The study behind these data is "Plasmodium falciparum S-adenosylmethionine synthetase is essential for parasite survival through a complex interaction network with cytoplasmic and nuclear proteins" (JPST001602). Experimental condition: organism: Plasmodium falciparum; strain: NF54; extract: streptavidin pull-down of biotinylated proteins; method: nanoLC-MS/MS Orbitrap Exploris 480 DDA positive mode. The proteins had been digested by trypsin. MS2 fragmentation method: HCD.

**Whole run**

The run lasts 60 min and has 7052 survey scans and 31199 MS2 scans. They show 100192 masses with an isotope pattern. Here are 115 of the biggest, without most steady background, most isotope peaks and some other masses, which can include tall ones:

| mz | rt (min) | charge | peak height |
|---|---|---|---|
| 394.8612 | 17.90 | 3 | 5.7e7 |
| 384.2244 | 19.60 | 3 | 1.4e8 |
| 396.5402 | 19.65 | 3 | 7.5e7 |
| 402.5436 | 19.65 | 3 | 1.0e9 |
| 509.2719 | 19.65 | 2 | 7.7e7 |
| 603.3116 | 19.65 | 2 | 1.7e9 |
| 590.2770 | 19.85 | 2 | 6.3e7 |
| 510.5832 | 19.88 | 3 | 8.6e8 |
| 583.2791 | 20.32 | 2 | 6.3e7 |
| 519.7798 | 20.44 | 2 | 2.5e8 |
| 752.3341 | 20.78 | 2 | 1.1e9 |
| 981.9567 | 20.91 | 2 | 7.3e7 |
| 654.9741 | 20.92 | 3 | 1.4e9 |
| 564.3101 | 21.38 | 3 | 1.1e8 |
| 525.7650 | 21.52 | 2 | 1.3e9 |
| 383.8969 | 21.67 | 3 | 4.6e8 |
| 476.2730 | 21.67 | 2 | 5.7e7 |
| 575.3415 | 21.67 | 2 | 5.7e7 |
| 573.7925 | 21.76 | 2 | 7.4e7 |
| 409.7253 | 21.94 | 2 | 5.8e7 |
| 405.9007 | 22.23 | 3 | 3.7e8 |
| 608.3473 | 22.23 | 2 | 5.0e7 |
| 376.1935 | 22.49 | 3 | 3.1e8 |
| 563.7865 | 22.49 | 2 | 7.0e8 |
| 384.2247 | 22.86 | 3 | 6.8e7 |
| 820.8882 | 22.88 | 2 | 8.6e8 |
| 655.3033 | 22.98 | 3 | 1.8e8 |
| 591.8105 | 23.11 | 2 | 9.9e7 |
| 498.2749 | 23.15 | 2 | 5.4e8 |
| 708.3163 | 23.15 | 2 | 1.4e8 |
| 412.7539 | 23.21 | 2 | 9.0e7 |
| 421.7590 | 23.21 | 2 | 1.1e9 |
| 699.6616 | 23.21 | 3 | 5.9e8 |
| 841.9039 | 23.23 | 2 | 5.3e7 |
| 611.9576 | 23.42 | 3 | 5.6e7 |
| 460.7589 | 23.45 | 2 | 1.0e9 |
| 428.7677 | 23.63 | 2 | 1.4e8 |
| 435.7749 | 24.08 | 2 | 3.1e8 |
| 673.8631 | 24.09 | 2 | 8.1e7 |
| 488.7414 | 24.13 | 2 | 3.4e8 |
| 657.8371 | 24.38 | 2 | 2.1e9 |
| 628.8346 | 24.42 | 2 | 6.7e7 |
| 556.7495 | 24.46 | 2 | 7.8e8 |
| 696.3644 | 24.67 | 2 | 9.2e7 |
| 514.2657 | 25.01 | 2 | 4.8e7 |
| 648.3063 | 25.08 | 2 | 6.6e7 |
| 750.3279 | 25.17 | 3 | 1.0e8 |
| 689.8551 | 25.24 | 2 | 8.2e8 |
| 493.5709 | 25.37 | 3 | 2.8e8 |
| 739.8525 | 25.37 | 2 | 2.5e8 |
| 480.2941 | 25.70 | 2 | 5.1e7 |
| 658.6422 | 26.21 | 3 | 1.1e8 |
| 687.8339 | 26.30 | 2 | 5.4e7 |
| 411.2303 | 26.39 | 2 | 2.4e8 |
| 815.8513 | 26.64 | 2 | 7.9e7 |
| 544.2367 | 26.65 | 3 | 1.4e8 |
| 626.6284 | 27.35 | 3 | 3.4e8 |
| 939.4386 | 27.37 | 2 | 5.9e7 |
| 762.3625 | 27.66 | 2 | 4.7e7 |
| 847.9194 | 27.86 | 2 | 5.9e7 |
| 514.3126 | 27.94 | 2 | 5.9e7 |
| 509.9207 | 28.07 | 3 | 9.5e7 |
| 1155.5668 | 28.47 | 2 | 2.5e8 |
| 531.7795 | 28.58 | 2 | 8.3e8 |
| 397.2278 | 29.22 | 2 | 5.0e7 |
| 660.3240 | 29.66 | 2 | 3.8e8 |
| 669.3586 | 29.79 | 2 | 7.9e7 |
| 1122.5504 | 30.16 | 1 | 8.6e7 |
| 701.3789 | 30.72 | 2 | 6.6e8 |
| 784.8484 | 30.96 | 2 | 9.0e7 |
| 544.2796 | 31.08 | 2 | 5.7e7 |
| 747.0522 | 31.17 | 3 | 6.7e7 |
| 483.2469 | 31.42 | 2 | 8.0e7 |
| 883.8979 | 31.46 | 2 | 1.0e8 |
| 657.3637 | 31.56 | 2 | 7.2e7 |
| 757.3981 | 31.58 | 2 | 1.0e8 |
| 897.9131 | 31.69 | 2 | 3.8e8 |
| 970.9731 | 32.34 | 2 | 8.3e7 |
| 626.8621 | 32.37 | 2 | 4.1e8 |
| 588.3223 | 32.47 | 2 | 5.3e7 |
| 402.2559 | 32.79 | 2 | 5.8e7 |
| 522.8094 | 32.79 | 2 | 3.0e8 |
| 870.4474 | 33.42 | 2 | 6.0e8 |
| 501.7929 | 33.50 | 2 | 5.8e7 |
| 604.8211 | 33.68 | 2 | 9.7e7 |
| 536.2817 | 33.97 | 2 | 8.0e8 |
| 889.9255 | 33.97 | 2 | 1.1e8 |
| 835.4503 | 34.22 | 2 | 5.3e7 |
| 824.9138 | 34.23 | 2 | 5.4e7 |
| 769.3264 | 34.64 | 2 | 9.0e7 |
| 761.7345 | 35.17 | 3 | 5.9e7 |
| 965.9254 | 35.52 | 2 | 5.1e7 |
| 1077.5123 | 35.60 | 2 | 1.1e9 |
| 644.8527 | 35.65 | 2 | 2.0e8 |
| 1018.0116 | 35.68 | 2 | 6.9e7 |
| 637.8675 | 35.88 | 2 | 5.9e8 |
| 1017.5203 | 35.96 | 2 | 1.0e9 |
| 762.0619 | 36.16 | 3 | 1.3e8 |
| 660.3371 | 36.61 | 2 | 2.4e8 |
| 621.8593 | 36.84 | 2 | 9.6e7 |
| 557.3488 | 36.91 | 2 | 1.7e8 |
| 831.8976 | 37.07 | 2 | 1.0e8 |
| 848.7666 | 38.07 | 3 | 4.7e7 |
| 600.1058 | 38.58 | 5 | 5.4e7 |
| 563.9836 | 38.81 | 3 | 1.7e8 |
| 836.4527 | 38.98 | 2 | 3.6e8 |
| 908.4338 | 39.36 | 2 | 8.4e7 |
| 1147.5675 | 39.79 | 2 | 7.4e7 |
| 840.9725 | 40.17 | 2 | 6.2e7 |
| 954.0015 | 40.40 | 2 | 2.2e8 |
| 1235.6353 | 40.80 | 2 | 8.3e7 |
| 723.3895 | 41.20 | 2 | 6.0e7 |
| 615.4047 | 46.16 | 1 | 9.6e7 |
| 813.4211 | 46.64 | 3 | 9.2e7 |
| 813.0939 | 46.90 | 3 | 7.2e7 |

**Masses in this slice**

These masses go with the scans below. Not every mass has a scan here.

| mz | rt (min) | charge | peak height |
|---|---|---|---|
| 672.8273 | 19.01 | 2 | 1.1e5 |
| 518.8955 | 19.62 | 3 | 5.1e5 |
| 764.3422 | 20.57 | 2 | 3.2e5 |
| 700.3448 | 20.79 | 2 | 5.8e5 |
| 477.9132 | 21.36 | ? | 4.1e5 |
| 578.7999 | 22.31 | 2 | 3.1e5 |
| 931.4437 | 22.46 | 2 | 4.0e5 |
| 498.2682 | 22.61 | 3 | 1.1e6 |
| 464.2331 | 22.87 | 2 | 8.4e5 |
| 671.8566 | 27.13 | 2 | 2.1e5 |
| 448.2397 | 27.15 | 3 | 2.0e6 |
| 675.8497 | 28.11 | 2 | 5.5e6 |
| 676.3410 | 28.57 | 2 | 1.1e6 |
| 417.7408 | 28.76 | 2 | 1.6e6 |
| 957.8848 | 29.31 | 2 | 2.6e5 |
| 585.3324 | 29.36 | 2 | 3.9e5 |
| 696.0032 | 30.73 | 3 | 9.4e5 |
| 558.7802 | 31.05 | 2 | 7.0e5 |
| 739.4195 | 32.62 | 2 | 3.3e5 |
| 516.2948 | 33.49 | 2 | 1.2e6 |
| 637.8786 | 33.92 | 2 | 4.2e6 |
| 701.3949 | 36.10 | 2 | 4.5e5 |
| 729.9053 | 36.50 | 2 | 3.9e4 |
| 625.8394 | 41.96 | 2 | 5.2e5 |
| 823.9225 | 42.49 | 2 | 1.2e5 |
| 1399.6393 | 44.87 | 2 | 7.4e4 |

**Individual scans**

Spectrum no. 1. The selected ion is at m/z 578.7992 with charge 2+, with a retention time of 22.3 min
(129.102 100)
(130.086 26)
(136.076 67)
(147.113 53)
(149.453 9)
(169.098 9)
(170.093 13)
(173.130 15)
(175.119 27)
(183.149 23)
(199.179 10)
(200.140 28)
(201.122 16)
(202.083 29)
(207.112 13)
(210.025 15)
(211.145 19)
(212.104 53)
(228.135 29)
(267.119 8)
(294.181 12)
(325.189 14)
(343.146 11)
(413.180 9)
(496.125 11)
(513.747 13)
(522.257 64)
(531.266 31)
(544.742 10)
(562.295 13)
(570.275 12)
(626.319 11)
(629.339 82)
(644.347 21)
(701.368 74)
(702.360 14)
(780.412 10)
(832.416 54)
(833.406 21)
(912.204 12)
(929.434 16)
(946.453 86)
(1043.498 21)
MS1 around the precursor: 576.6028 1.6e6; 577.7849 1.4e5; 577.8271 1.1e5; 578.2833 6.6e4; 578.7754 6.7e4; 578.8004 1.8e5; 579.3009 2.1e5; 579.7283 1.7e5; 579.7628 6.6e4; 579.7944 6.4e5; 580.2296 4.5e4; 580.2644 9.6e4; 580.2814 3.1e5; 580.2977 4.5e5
Fragment matches: 175.119 y1 +R | 531.266 y4 +NNQ | 644.347 y5 +I | 701.368 y6 +G | 832.416 y7 +M | 946.453 y8 +N | 1043.498 y9 +P | 522.257 y9^2 | 211.145 b2 +LP | 325.189 b3 +N | 929.434 y8-NH3 | 513.747 y9-NH3^2 | 183.149 a2 | 570.275 parent-NH3^2 | 200.140 int. IN-CO | 212.104 int. PN | 228.135 int. IN | 343.146 int. PNM
Top candidate: LPNMGINNQR - very high

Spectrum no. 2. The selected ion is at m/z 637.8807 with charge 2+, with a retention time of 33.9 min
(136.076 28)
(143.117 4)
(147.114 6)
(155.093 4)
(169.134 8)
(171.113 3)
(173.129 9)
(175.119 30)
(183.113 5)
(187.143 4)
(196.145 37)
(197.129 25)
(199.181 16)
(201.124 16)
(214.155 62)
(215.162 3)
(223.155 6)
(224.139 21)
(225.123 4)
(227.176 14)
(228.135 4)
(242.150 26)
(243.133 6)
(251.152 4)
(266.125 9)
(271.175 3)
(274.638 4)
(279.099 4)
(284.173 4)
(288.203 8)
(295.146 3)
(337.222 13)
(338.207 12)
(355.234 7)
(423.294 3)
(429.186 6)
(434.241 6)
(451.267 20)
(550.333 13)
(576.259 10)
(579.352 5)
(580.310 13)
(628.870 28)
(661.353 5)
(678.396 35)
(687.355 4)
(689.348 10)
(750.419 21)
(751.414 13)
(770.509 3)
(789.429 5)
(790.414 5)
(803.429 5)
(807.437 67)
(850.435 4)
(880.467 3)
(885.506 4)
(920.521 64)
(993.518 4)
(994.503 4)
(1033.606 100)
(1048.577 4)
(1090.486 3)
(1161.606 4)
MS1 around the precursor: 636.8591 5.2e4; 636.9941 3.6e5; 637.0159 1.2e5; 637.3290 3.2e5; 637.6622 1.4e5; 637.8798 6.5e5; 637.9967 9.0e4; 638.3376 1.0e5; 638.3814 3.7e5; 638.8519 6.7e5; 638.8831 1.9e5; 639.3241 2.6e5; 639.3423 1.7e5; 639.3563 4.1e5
Fragment matches: 175.119 y1 +R | 288.203 y2 +I | 451.267 y3 +Y | 550.333 y4 +V | 678.396 y5 +Q | 807.437 y6 +E | 920.521 y7 +L | 1033.606 y8 +L | 242.150 b2 +QI | 355.234 b3 +L | 271.175 y2-NH3 | 434.241 y3-NH3 | 789.429 y6-H2O | 790.414 y6-NH3 | 224.139 b2-H2O | 225.123 b2-NH3 | 337.222 b3-H2O | 338.207 b3-NH3 | 579.352 b5-H2O | 214.155 a2 | 628.870 parent-H2O^2 | 199.181 int. IL-CO | 227.176 int. IL | 228.135 int. QV | 243.133 int. LE | 136.076 imm(Y)
Top candidate: QILLEQVYIR - very high
Looks chimeric with: HQYFILNNEGIEYLR/3 at m/z 636.99, with 266.125 b2 | 429.186 b3 | 576.259 b4 | 580.310 y4 | 750.419 y6

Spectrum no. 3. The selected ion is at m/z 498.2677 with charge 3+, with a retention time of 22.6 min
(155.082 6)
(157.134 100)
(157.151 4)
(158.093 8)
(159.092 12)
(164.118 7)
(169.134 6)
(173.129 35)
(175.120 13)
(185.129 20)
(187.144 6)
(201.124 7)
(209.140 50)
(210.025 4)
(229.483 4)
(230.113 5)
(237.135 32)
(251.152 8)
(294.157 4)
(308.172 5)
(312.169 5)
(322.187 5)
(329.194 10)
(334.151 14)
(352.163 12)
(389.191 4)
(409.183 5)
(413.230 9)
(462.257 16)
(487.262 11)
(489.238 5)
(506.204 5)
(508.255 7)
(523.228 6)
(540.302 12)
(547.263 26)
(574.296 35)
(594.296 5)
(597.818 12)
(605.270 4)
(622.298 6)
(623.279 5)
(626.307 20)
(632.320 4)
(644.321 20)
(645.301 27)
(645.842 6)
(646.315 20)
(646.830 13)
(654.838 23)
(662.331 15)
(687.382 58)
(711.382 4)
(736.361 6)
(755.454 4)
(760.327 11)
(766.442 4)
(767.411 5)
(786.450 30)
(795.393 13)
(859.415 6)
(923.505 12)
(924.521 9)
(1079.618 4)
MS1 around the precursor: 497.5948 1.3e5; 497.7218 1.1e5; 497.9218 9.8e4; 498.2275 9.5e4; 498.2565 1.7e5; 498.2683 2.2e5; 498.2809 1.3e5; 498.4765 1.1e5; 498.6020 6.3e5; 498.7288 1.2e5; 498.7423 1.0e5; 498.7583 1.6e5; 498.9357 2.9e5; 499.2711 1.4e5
Fragment matches: 175.120 y1 +R | 329.194 y3 +PG | 487.262 y5 +GT | 574.296 y6 +S | 687.382 y7 +I | 786.450 y8 +V | 923.505 y9 +H | 462.257 y9^2 | 540.302 y11^2 +GV | 597.818 y12^2 +N[Deamidated] | 654.838 y13^2 +N | 711.382 y14^2 +L | 185.129 b2 +AL | 158.093 y1-NH3 | 312.169 y3-NH3 | 157.134 a2 | 155.082 int. PG | 173.129 int. IS-CO | 201.124 int. IS | 209.140 int. VH-CO | 237.135 int. VH | 294.157 int. GVH | 409.183 int. N[Deamidated]GVH
Top candidate: ALNN[Deamidated]GVHVISGTPGR - very high

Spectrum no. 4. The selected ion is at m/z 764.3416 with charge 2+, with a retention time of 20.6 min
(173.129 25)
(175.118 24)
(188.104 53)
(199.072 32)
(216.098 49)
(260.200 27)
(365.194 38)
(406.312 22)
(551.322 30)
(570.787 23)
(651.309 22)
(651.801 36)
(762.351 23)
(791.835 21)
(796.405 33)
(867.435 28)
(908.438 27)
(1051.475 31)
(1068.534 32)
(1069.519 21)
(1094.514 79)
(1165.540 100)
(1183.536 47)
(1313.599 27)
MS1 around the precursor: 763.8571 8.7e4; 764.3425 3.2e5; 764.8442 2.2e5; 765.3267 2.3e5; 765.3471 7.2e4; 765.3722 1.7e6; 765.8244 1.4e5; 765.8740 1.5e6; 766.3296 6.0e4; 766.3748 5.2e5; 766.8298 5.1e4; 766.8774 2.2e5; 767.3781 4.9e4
Fragment matches: 260.200 y2 +IK | 551.322 y4 +YQ | 796.405 y6 +NM | 867.435 y7 +A | 1068.534 y9 +SN | 1183.536 y10 +D | 216.098 b2 +NT | 1051.475 y9-NH3 | 1165.540 y10-H2O | 199.072 b2-NH3 | 188.104 a2
Top candidate: NTEDSNANMYQIK - very high

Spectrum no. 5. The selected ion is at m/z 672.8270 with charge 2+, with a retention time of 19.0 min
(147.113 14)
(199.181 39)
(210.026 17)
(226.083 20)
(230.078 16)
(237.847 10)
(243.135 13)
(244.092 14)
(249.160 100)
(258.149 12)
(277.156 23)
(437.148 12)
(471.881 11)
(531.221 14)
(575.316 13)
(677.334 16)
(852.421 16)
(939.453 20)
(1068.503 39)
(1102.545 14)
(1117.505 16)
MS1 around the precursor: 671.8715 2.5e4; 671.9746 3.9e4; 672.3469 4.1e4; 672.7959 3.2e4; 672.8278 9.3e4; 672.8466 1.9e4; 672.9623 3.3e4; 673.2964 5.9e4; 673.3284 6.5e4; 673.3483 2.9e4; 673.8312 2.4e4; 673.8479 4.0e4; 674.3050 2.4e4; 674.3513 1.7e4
Fragment matches: 147.113 y1 +K | 575.316 y5 | 852.421 y7 +NY | 939.453 y8 +S | 1068.503 y9 +E | 277.156 b2 +YI | 249.160 a2 | 243.135 int. IE
Top candidate: YIESNYTNNVK - very high

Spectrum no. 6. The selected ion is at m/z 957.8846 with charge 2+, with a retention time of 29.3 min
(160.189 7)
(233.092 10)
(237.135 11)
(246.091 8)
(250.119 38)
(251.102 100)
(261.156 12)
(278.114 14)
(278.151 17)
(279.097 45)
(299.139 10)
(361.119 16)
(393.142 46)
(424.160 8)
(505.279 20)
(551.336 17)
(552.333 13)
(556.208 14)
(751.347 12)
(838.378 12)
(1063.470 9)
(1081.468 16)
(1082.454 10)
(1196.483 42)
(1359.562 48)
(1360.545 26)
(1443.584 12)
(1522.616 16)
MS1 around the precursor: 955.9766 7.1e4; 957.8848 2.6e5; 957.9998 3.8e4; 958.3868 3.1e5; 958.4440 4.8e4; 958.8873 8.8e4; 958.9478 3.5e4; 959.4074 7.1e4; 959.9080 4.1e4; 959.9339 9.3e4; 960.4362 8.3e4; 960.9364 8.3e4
Fragment matches: 278.151 y2 +MK | 505.279 y4 +NI | 751.347 y6 +MD | 838.378 y7 +S | 1081.468 y9 +EN | 1196.483 y10 +D | 1359.562 y11 +Y | 1522.616 y12 +Y | 279.097 b2 +DY | 393.142 b3 +N | 556.208 b4 +Y | 1063.470 y9-H2O | 251.102 a2 | 250.119 int. YN-CO | 278.114 int. YN | 361.119 int. MDN
Top candidate: DYNYYDENSMDNIMK - very high

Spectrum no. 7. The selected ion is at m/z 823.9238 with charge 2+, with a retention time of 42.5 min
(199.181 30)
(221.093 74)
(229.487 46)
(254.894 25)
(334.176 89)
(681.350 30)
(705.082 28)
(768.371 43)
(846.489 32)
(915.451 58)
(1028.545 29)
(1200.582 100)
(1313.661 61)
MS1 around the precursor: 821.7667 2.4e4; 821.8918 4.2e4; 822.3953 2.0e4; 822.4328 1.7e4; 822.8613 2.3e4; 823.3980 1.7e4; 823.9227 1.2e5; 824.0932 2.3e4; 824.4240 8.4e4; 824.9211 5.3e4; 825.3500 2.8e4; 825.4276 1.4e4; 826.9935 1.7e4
Fragment matches: 681.350 y5 | 768.371 y6 +S | 915.451 y7 +F | 1028.545 y8 +I | 1200.582 y10 +GD | 1313.661 y11 +I | 221.093 b2 +YG | 334.176 b3 +L
Top candidate: YGLIGDIFSYEELK - very high

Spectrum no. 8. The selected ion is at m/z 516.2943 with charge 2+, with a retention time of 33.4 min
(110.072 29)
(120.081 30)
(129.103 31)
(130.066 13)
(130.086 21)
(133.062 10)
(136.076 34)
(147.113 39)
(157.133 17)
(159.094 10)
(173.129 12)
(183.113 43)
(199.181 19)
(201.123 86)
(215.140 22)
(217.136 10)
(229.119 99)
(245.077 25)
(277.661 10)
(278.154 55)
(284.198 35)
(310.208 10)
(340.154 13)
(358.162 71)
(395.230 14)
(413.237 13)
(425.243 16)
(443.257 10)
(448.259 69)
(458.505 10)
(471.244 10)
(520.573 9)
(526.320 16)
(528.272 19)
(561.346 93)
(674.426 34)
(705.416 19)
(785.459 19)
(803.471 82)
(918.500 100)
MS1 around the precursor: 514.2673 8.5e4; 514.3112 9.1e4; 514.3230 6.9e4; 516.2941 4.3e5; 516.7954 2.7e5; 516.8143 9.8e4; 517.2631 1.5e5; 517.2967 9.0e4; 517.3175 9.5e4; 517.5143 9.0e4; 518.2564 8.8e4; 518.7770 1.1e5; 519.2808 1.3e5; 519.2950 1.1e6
Fragment matches: 147.113 y1 +K | 278.154 y2 +M | 448.259 y4 +GL | 561.346 y5 +I | 674.426 y6 +I | 803.471 y7 +E | 918.500 y8 +D | 229.119 b2 +LD | 358.162 b3 +E | 471.244 b4 +I | 129.103 y1-H2O | 130.086 y1-NH3 | 785.459 y7-H2O | 340.154 b3-H2O | 201.123 a2 | 245.077 int. DE | 284.198 int. IIG | 413.237 int. EIIG
Top candidate: LDEIIGLMK - very high

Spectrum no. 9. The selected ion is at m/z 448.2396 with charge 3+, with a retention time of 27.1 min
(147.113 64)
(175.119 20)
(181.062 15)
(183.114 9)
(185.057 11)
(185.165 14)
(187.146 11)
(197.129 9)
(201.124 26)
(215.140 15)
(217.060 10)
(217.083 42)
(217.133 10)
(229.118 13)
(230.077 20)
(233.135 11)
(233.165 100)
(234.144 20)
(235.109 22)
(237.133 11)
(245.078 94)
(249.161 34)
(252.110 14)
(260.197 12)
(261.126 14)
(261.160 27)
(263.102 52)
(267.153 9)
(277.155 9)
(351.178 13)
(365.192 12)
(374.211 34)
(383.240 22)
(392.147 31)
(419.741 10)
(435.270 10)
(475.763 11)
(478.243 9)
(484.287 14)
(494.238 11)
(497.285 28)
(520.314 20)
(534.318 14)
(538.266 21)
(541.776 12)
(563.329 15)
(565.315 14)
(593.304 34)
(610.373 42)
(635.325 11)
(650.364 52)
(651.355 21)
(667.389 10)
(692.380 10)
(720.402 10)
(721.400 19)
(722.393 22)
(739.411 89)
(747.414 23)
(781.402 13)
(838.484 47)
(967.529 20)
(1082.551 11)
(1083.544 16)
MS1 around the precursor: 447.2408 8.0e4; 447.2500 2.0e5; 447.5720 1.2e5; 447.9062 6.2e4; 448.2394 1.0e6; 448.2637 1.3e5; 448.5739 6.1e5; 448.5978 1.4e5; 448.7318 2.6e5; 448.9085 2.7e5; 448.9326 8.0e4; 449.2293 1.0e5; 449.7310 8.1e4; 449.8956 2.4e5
Fragment matches: 147.113 y1 +K | 383.240 y3 +HV | 497.285 y4 +N | 610.373 y5 +L | 739.411 y6 +E | 838.484 y7 +V | 419.741 y7^2 | 967.529 y8 +E | 1082.551 y9 +D | 541.776 y9^2 | 261.160 b2 +LF | 721.400 y6-H2O | 722.393 y6-NH3 | 233.165 a2 | 351.178 int. NHV | 365.192 int. LNH | 392.147 int. FDE | 494.238 int. ELNH
Top candidate: LFDEVELNHVK - very high

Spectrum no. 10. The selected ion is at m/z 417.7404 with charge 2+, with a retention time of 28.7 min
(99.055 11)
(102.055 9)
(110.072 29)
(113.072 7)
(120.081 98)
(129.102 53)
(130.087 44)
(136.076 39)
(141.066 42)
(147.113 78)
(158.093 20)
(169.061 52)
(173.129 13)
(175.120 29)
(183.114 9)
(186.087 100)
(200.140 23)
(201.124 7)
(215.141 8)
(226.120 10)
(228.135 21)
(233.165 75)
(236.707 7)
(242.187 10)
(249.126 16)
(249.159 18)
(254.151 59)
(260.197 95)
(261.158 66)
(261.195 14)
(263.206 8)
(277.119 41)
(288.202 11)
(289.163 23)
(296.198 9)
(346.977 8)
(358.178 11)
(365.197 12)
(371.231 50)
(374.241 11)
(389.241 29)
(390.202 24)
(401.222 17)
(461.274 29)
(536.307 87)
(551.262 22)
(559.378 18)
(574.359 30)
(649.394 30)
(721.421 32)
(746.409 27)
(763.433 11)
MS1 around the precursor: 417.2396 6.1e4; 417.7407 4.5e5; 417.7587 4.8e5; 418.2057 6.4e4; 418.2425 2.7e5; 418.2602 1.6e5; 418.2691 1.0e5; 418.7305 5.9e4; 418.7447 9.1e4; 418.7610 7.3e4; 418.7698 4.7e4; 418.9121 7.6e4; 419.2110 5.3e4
Fragment matches: 147.113 y1 +K | 260.197 y2 +I | 389.241 y3 +E | 536.307 y4 +F | 649.394 y5 +I | 763.433 y6 +N | 186.087 b2 +AN | 129.102 y1-H2O | 130.087 y1-NH3 | 242.187 y2-H2O | 371.231 y3-H2O | 746.409 y6-NH3 | 169.061 b2-NH3 | 158.093 a2 | 200.140 int. NI-CO | 228.135 int. NI | 249.126 int. FE-CO | 277.119 int. FE | 390.202 int. IFE | 102.055 imm(E) | 120.081 imm(F)
Top candidate: ANIFEIK - very high
Looks chimeric with: IFISLNK/2 at m/z 417.76, with 261.158 b2 | 374.241 y3 | 461.274 b4 | 574.359 b5 | 721.421 y6

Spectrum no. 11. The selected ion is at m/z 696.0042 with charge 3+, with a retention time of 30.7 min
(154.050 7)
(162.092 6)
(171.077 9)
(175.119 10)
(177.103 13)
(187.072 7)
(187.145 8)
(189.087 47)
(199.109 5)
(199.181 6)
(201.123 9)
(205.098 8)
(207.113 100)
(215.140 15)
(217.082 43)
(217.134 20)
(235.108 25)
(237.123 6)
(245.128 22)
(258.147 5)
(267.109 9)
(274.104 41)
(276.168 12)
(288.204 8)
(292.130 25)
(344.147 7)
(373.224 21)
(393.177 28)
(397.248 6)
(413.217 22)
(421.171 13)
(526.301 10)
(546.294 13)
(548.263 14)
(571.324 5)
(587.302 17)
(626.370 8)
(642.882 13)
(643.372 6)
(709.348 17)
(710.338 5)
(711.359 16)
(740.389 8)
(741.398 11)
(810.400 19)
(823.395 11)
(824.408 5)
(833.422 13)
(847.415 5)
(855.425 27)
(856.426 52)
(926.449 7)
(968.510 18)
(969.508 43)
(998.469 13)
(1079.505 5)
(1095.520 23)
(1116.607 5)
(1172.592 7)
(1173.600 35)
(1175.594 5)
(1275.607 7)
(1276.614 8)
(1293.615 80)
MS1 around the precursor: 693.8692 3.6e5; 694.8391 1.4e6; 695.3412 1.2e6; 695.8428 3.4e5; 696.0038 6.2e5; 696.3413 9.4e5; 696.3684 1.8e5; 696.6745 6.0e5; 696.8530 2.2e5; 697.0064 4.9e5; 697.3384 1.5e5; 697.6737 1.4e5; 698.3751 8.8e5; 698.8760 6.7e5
Fragment matches: 175.119 y1 +R | 288.204 y2 +L | 546.294 y4 +EE | 709.348 y5 +Y | 810.400 y6 +T | 998.469 y8 +GM | 1095.520 y9 +P | 548.263 y9^2 | 1293.615 y11 +PT | 711.359 y12^2 +K | 833.422 y14^2 +PF | 926.449 y16^2 +GE | 235.108 b2 +SF | 292.130 b3 +G | 421.171 b4 +E | 1276.614 b12 | 1275.607 y11-H2O | 824.408 y14-H2O^2 | 207.113 a2 | 393.177 a4 | 373.224 int. PFK | 571.324 int. PFKPT
Top candidate: SFGEPFKPTPGMTYEELR - very high

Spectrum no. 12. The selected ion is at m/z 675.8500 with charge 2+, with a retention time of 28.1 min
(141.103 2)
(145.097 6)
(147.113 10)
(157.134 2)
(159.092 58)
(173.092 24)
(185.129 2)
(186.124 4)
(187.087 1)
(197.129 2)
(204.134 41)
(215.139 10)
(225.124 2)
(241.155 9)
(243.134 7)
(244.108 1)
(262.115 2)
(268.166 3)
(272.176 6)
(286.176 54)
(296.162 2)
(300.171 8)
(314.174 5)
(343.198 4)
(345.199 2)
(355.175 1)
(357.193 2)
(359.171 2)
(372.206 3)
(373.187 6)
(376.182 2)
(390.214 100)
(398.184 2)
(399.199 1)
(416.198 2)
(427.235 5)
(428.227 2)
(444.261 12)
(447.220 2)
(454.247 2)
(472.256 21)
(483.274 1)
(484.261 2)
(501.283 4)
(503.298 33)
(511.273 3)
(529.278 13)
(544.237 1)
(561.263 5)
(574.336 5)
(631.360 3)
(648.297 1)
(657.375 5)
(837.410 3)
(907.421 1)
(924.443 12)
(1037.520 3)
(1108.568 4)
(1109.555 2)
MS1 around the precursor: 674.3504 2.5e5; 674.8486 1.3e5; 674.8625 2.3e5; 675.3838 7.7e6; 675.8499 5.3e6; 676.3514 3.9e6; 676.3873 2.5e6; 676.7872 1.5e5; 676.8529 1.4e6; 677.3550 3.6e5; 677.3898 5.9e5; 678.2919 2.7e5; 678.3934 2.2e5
Fragment matches: 147.113 y1 +K | 376.182 y3 +ND | 447.220 y4 +A | 561.263 y5 +N | 837.410 y7 +YI | 924.443 y8 +S | 1037.520 y9 +I | 1108.568 y10 +A | 243.134 b2 +EL | 314.174 b3 +A | 544.237 y5-NH3 | 907.421 y8-NH3 | 225.124 b2-H2O | 296.162 b3-H2O | 215.139 a2 | 286.176 a3
Top candidate: ELAISYINANDK - very high

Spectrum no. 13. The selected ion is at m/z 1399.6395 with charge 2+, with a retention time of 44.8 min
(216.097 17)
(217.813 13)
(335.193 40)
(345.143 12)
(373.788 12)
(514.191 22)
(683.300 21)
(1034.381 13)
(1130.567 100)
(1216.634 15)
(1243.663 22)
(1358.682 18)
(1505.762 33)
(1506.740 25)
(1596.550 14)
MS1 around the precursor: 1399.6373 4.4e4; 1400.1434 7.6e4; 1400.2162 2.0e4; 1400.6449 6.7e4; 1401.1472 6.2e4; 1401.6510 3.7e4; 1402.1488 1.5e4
Fragment matches: 335.193 y3 +TSK | 1130.567 y10 | 1243.663 y11 +L | 1358.682 y12 +D | 1505.762 y13 +F | 216.097 b2 +QS | 345.143 b3 +E | 514.191 b4-NH3 | 1034.381 b8-NH3 | 683.300 int. PNNLED
Top candidate: QSEWFDEEEIFDLPNNLEDITSK - high

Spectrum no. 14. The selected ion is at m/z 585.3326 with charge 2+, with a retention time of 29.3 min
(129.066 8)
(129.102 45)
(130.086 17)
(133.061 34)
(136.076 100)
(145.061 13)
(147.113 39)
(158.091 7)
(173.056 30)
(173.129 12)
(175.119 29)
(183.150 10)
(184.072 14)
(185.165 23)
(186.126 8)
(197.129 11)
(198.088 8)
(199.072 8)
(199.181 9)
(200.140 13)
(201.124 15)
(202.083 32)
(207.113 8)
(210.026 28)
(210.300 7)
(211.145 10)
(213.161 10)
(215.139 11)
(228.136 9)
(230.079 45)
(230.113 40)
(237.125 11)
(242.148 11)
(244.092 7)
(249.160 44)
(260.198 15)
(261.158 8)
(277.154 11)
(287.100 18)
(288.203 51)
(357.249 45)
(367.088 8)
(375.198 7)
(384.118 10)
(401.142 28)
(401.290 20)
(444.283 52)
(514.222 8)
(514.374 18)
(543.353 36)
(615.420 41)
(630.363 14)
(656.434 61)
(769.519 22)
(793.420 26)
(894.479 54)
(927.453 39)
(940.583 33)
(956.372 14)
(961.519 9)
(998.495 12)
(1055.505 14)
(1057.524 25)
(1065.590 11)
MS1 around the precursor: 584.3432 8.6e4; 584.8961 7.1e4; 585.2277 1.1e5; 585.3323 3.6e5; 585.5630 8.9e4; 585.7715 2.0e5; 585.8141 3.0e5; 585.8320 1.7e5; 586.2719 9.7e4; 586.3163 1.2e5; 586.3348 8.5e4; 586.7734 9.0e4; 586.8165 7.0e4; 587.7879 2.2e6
Fragment matches: 147.113 y1 +K | 260.198 y2 +L | 357.249 y3 +P | 444.283 y4 +S | 543.353 y5 +V | 656.434 y6 +L | 769.519 y7 +I | 940.583 y9 +GN | 230.079 b2 +ND | 287.100 b3 +G | 401.142 b4 +N | 514.222 b5 +I | 129.102 y1-H2O | 130.086 y1-NH3 | 384.118 b4-NH3 | 202.083 a2
Top candidate: NDGNILVSPLK - very high

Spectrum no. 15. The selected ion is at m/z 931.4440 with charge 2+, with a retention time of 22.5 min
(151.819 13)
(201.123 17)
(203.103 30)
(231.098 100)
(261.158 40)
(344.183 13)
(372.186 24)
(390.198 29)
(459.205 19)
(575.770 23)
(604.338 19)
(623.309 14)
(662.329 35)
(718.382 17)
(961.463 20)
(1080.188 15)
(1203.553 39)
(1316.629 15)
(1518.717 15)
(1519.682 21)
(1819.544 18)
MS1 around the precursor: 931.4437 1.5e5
Fragment matches: 261.158 y2 +NK | 390.198 y3 +E | 604.338 y5 +TI | 718.382 y6 +N | 961.463 y8 +NE | 1203.553 y10 +NQ | 1316.629 y11 +L | 1518.717 y13 +DS | 231.098 b2 +TE | 344.183 b3 +L | 459.205 b4 +D | 372.186 y3-H2O | 203.103 a2 | 201.123 int. SL
Top candidate: TELDSLNQNENTIENK - very high

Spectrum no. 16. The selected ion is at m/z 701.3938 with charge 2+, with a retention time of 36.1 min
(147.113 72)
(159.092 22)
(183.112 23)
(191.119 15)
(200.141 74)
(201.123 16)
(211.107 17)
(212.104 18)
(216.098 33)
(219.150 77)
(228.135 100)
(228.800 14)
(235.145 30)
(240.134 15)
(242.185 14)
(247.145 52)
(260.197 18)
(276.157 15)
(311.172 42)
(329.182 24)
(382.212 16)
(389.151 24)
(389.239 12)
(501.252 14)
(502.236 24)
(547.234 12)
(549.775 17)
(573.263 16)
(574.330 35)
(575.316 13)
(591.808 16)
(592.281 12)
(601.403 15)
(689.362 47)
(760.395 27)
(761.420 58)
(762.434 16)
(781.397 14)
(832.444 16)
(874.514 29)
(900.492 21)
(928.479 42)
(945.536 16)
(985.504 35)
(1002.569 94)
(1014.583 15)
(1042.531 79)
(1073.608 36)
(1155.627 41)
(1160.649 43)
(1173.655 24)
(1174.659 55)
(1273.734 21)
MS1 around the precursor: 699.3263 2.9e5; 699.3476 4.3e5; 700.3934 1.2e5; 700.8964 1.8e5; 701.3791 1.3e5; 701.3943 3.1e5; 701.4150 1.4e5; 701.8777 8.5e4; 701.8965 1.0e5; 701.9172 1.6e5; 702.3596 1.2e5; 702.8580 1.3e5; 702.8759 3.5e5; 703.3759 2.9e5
Fragment matches: 147.113 y1 +K | 260.197 y2 +L | 601.403 y5 +LDI | 761.420 y6 +C[Carbamidomethyl] | 874.514 y7 +I | 945.536 y8 +A | 1002.569 y9 +G | 1073.608 y10 +A | 1174.659 y11 +T | 228.135 b2 +IN | 329.182 b3 +T | 242.185 y2-H2O | 211.107 b2-NH3 | 311.172 b3-H2O | 382.212 b4-H2O | 200.141 a2 | 216.098 int. NT | 389.151 int. C[Carbamidomethyl]LD | 502.236 int. IC[Carbamidomethyl]LD
Top candidate: INTAGAIC[Carbamidomethyl]LDILK - very high

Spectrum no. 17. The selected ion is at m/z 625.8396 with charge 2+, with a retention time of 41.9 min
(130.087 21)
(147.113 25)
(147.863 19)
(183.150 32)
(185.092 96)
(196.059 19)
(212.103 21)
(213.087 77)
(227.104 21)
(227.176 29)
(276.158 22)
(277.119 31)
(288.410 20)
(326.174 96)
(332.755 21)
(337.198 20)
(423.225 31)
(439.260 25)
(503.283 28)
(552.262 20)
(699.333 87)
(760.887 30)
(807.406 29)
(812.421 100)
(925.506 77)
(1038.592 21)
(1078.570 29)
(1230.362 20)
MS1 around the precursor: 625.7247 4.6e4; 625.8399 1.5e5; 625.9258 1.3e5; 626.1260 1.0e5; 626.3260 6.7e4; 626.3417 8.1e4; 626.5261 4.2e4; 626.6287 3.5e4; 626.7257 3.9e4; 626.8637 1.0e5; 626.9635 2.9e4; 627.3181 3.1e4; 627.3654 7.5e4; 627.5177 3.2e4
Fragment matches: 147.113 y1 +K | 276.158 y2 +E | 423.225 y3 +F | 552.262 y4 +E | 699.333 y5 +F | 812.421 y6 +I | 925.506 y7 +L | 1038.592 y8 +L | 213.087 b2 +DP | 326.174 b3 +L | 439.260 b4 +L | 130.087 y1-NH3 | 185.092 a2 | 227.176 int. LL | 277.119 int. FE
Top candidate: DPLLIFEFEK - very high

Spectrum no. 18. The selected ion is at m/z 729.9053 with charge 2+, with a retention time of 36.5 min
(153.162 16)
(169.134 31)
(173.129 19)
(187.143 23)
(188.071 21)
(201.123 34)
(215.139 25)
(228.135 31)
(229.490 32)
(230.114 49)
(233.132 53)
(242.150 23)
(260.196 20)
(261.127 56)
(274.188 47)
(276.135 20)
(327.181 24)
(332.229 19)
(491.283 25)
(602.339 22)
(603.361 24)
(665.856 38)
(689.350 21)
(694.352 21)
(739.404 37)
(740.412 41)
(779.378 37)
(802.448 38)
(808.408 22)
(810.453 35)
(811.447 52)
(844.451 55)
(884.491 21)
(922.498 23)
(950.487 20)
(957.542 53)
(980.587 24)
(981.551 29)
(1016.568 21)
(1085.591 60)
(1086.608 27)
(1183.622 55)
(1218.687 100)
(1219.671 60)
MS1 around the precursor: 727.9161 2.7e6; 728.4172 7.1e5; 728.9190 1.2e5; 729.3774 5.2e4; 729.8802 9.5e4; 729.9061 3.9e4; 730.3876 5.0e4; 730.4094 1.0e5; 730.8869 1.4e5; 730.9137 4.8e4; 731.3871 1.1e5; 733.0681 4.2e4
Fragment matches: 274.188 y2 +VR | 844.451 y7 | 957.542 y8 +I | 1085.591 y9 +Q | 261.127 b2 +M[Oxidation]L | 233.132 a2
Top candidate: M[Oxidation]LLQILVDQDVR - high

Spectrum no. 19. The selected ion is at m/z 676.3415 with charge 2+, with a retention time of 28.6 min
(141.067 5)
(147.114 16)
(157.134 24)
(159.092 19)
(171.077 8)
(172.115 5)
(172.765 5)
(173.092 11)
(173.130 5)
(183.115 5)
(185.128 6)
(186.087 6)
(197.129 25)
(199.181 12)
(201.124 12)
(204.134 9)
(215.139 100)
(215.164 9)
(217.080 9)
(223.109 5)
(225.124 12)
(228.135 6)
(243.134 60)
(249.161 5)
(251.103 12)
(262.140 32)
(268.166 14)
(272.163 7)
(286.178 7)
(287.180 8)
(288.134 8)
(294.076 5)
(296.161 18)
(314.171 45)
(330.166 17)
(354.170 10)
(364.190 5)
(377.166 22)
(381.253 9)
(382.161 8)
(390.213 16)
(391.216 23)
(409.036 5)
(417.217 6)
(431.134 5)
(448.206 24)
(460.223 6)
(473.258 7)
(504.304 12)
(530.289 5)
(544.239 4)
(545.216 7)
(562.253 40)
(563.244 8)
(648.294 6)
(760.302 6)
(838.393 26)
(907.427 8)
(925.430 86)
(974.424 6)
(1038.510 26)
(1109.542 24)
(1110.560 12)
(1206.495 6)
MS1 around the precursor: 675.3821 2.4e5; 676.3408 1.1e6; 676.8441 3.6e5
Compared with scan 12, this peptide measures about 0.98 Da heavier. Recurring here: scan 12's b2, b3 and y1. Moved by the same mass: that scan's y3 to 377.166, y4 to 448.206, y5 to 562.253, y7 to 838.393, y8 to 925.430.
Fragment matches: 147.114 y1 +K | 262.140 y2 +D | 377.166 y3 +N[Deamidated] | 448.206 y4 +A | 562.253 y5 +N | 838.393 y7 +YI | 925.430 y8 +S | 1038.510 y9 +I | 1109.542 y10 +A | 243.134 b2 +EL | 314.171 b3 +A | 544.239 y5-H2O | 545.216 y5-NH3 | 907.427 y8-H2O | 225.124 b2-H2O | 296.161 b3-H2O | 215.139 a2 | 286.178 a3 | 157.134 int. LA-CO | 173.130 int. IS-CO | 183.115 int. IS-H2O | 185.128 int. LA | 186.087 int. NA | 201.124 int. IS | 223.109 int. SY-CO | 228.135 int. IN | 251.103 int. SY | 272.163 int. AIS | 364.190 int. ISY
Top candidate: ELAISYINAN[Deamidated]DK - very high

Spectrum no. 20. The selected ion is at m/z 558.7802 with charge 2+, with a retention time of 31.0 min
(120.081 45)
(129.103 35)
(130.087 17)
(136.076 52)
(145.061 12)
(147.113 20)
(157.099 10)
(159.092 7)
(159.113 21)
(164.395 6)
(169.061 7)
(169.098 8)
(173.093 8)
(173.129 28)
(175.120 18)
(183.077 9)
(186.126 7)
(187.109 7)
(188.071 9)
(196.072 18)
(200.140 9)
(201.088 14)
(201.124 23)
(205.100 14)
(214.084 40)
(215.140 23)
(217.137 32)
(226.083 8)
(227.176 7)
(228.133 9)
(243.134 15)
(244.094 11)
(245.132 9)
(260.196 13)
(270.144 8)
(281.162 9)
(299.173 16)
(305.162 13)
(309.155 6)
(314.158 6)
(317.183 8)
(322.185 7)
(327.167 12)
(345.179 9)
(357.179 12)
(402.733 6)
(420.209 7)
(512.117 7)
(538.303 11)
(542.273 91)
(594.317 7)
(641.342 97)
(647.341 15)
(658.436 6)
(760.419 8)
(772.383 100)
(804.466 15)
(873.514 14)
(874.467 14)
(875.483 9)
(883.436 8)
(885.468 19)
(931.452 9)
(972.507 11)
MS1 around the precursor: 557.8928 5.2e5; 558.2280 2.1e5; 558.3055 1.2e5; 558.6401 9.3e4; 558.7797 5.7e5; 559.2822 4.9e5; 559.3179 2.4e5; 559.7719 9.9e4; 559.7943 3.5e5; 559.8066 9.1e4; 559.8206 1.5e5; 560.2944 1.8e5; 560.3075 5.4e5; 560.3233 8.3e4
Fragment matches: 175.120 y1 +R | 322.185 y2 +F | 542.273 y4 +GY | 641.342 y5 +V | 772.383 y6 +M | 885.468 y7 +L | 972.507 y8 +S | 145.061 b2 +GS | 345.179 b4 +SL | 305.162 y2-NH3 | 214.084 b3-H2O | 327.167 b4-H2O | 317.183 a4 | 129.103 int. VG-CO | 157.099 int. VG | 173.129 int. SL-CO | 201.124 int. SL | 217.137 int. LM-CO | 245.132 int. LM | 120.081 imm(F) | 136.076 imm(Y)
Top candidate: GSSLMVGYFR - very high

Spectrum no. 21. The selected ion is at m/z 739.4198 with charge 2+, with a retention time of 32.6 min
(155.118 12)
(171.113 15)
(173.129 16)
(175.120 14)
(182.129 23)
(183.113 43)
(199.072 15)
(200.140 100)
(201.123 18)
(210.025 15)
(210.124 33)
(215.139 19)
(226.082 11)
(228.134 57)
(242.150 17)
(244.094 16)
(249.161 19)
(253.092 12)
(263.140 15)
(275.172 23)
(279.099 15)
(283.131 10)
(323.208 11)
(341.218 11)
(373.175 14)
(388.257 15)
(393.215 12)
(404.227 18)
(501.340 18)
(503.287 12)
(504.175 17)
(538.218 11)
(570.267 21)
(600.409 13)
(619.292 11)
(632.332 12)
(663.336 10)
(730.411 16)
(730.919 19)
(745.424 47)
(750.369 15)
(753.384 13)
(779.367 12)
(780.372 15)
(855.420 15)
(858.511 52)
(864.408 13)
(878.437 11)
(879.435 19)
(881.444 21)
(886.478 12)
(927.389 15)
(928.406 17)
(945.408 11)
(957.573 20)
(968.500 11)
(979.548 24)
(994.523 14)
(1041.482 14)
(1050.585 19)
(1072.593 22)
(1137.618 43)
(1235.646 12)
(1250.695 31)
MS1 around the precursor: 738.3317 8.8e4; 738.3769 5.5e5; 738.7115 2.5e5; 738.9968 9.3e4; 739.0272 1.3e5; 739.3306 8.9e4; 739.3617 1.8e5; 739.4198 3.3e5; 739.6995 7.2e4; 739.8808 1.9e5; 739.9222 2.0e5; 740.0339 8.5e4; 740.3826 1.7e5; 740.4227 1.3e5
Fragment matches: 275.172 y3 +GAK | 388.257 y4 +I | 501.340 y5 +L | 600.409 y6 +V | 979.548 y9 +DTY | 1050.585 y10 +A | 1137.618 y11 +S | 1250.695 y12 +I | 228.134 b2 +QV | 341.218 b3 +I | 201.123 y2-NH3 | 210.124 b2-H2O | 323.208 b3-H2O | 200.140 a2 | 730.411 parent-H2O^2 | 242.150 int. IGA | 730.919 parent-H2O^2 M+1
Top candidate: QVISADTYVLIGAK - very high

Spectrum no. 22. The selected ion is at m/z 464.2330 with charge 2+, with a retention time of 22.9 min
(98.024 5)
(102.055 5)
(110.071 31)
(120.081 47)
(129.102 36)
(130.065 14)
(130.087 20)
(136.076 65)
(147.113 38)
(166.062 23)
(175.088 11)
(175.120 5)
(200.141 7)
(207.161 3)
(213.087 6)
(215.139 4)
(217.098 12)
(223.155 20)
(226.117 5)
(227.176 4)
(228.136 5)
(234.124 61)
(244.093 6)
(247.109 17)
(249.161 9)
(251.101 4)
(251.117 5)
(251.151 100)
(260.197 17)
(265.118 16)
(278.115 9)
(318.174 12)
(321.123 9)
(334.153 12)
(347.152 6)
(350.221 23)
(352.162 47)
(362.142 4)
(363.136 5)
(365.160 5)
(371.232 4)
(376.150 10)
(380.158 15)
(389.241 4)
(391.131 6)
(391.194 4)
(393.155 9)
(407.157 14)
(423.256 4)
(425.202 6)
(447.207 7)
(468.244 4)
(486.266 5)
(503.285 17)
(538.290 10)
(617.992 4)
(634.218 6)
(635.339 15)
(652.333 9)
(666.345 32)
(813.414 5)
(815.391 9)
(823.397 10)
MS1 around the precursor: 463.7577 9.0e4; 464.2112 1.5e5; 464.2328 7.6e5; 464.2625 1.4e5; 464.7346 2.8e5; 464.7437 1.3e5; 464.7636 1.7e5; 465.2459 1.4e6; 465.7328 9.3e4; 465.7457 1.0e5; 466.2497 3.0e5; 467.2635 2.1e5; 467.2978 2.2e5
Fragment matches: 147.113 y1 +K | 260.197 y2 +I | 389.241 y3 +E | 503.285 y4 +N | 666.345 y5 +Y | 813.414 y6 +F | 129.102 y1-H2O | 130.087 y1-NH3 | 371.232 y3-H2O | 234.124 a2 | 407.157 int. YNE | 102.055 imm(E) | 120.081 imm(F) | 136.076 imm(Y)
Top candidate: NFYNEIK - very high

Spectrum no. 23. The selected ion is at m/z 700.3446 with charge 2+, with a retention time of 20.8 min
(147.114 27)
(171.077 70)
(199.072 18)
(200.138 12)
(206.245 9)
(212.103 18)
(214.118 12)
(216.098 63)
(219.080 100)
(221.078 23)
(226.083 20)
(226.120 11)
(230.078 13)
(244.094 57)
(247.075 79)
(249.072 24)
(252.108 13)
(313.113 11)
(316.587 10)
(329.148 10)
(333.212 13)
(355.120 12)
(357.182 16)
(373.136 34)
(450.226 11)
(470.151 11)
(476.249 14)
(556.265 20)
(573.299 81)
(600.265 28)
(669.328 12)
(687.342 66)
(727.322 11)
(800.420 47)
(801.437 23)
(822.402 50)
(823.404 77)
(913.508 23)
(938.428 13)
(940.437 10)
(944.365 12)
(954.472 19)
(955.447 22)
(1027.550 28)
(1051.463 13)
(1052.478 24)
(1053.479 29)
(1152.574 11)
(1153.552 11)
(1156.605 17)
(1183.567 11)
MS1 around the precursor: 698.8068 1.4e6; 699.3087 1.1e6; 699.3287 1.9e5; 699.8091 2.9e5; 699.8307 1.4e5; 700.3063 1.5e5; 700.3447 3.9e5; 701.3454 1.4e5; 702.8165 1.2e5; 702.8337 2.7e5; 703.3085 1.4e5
Fragment matches: 147.114 y1 +K | 476.249 y4 +TNN | 573.299 y5 +P | 687.342 y6 +N | 800.420 y7 +I | 913.508 y8 +L | 1027.550 y9 +N | 1156.605 y10 +E | 244.094 b2 +NE | 373.136 b3 +E | 600.265 b5 +NL | 556.265 y5-NH3 | 669.328 y6-H2O | 226.083 b2-H2O | 355.120 b3-H2O | 470.151 b4-NH3 | 216.098 a2 | 212.103 int. NP
Top candidate: NEENLINPTNNK - very high

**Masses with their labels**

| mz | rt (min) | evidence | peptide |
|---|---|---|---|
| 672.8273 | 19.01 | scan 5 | YIESNYTNNVK |
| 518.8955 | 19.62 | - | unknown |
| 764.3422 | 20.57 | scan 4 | NTEDSNANMYQIK |
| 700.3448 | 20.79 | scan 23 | NEENLINPTNNK |
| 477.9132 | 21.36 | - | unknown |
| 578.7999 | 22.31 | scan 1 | LPNMGINNQR |
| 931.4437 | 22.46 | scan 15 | TELDSLNQNENTIENK |
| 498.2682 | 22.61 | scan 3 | ALNN[Deamidated]GVHVISGTPGR |
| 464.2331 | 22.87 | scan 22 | NFYNEIK |
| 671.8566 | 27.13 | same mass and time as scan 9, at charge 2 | LFDEVELNHVK |
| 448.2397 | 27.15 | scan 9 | LFDEVELNHVK |
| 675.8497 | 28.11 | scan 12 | ELAISYINANDK |
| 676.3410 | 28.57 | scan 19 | ELAISYINAN[Deamidated]DK |
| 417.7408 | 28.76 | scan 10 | ANIFEIK |
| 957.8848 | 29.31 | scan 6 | DYNYYDENSMDNIMK |
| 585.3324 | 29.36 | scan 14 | NDGNILVSPLK |
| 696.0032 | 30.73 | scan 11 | SFGEPFKPTPGMTYEELR |
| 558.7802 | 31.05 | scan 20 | GSSLMVGYFR |
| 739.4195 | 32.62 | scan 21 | QVISADTYVLIGAK |
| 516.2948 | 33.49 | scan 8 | LDEIIGLMK |
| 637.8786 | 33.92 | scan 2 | QILLEQVYIR |
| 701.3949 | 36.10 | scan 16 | INTAGAIC[Carbamidomethyl]LDILK |
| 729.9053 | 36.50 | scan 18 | M[Oxidation]LLQILVDQDVR |
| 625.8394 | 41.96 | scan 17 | DPLLIFEFEK |
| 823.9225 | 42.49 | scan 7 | YGLIGDIFSYEELK |
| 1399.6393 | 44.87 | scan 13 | QSEWFDEEEIFDLPNNLEDITSK |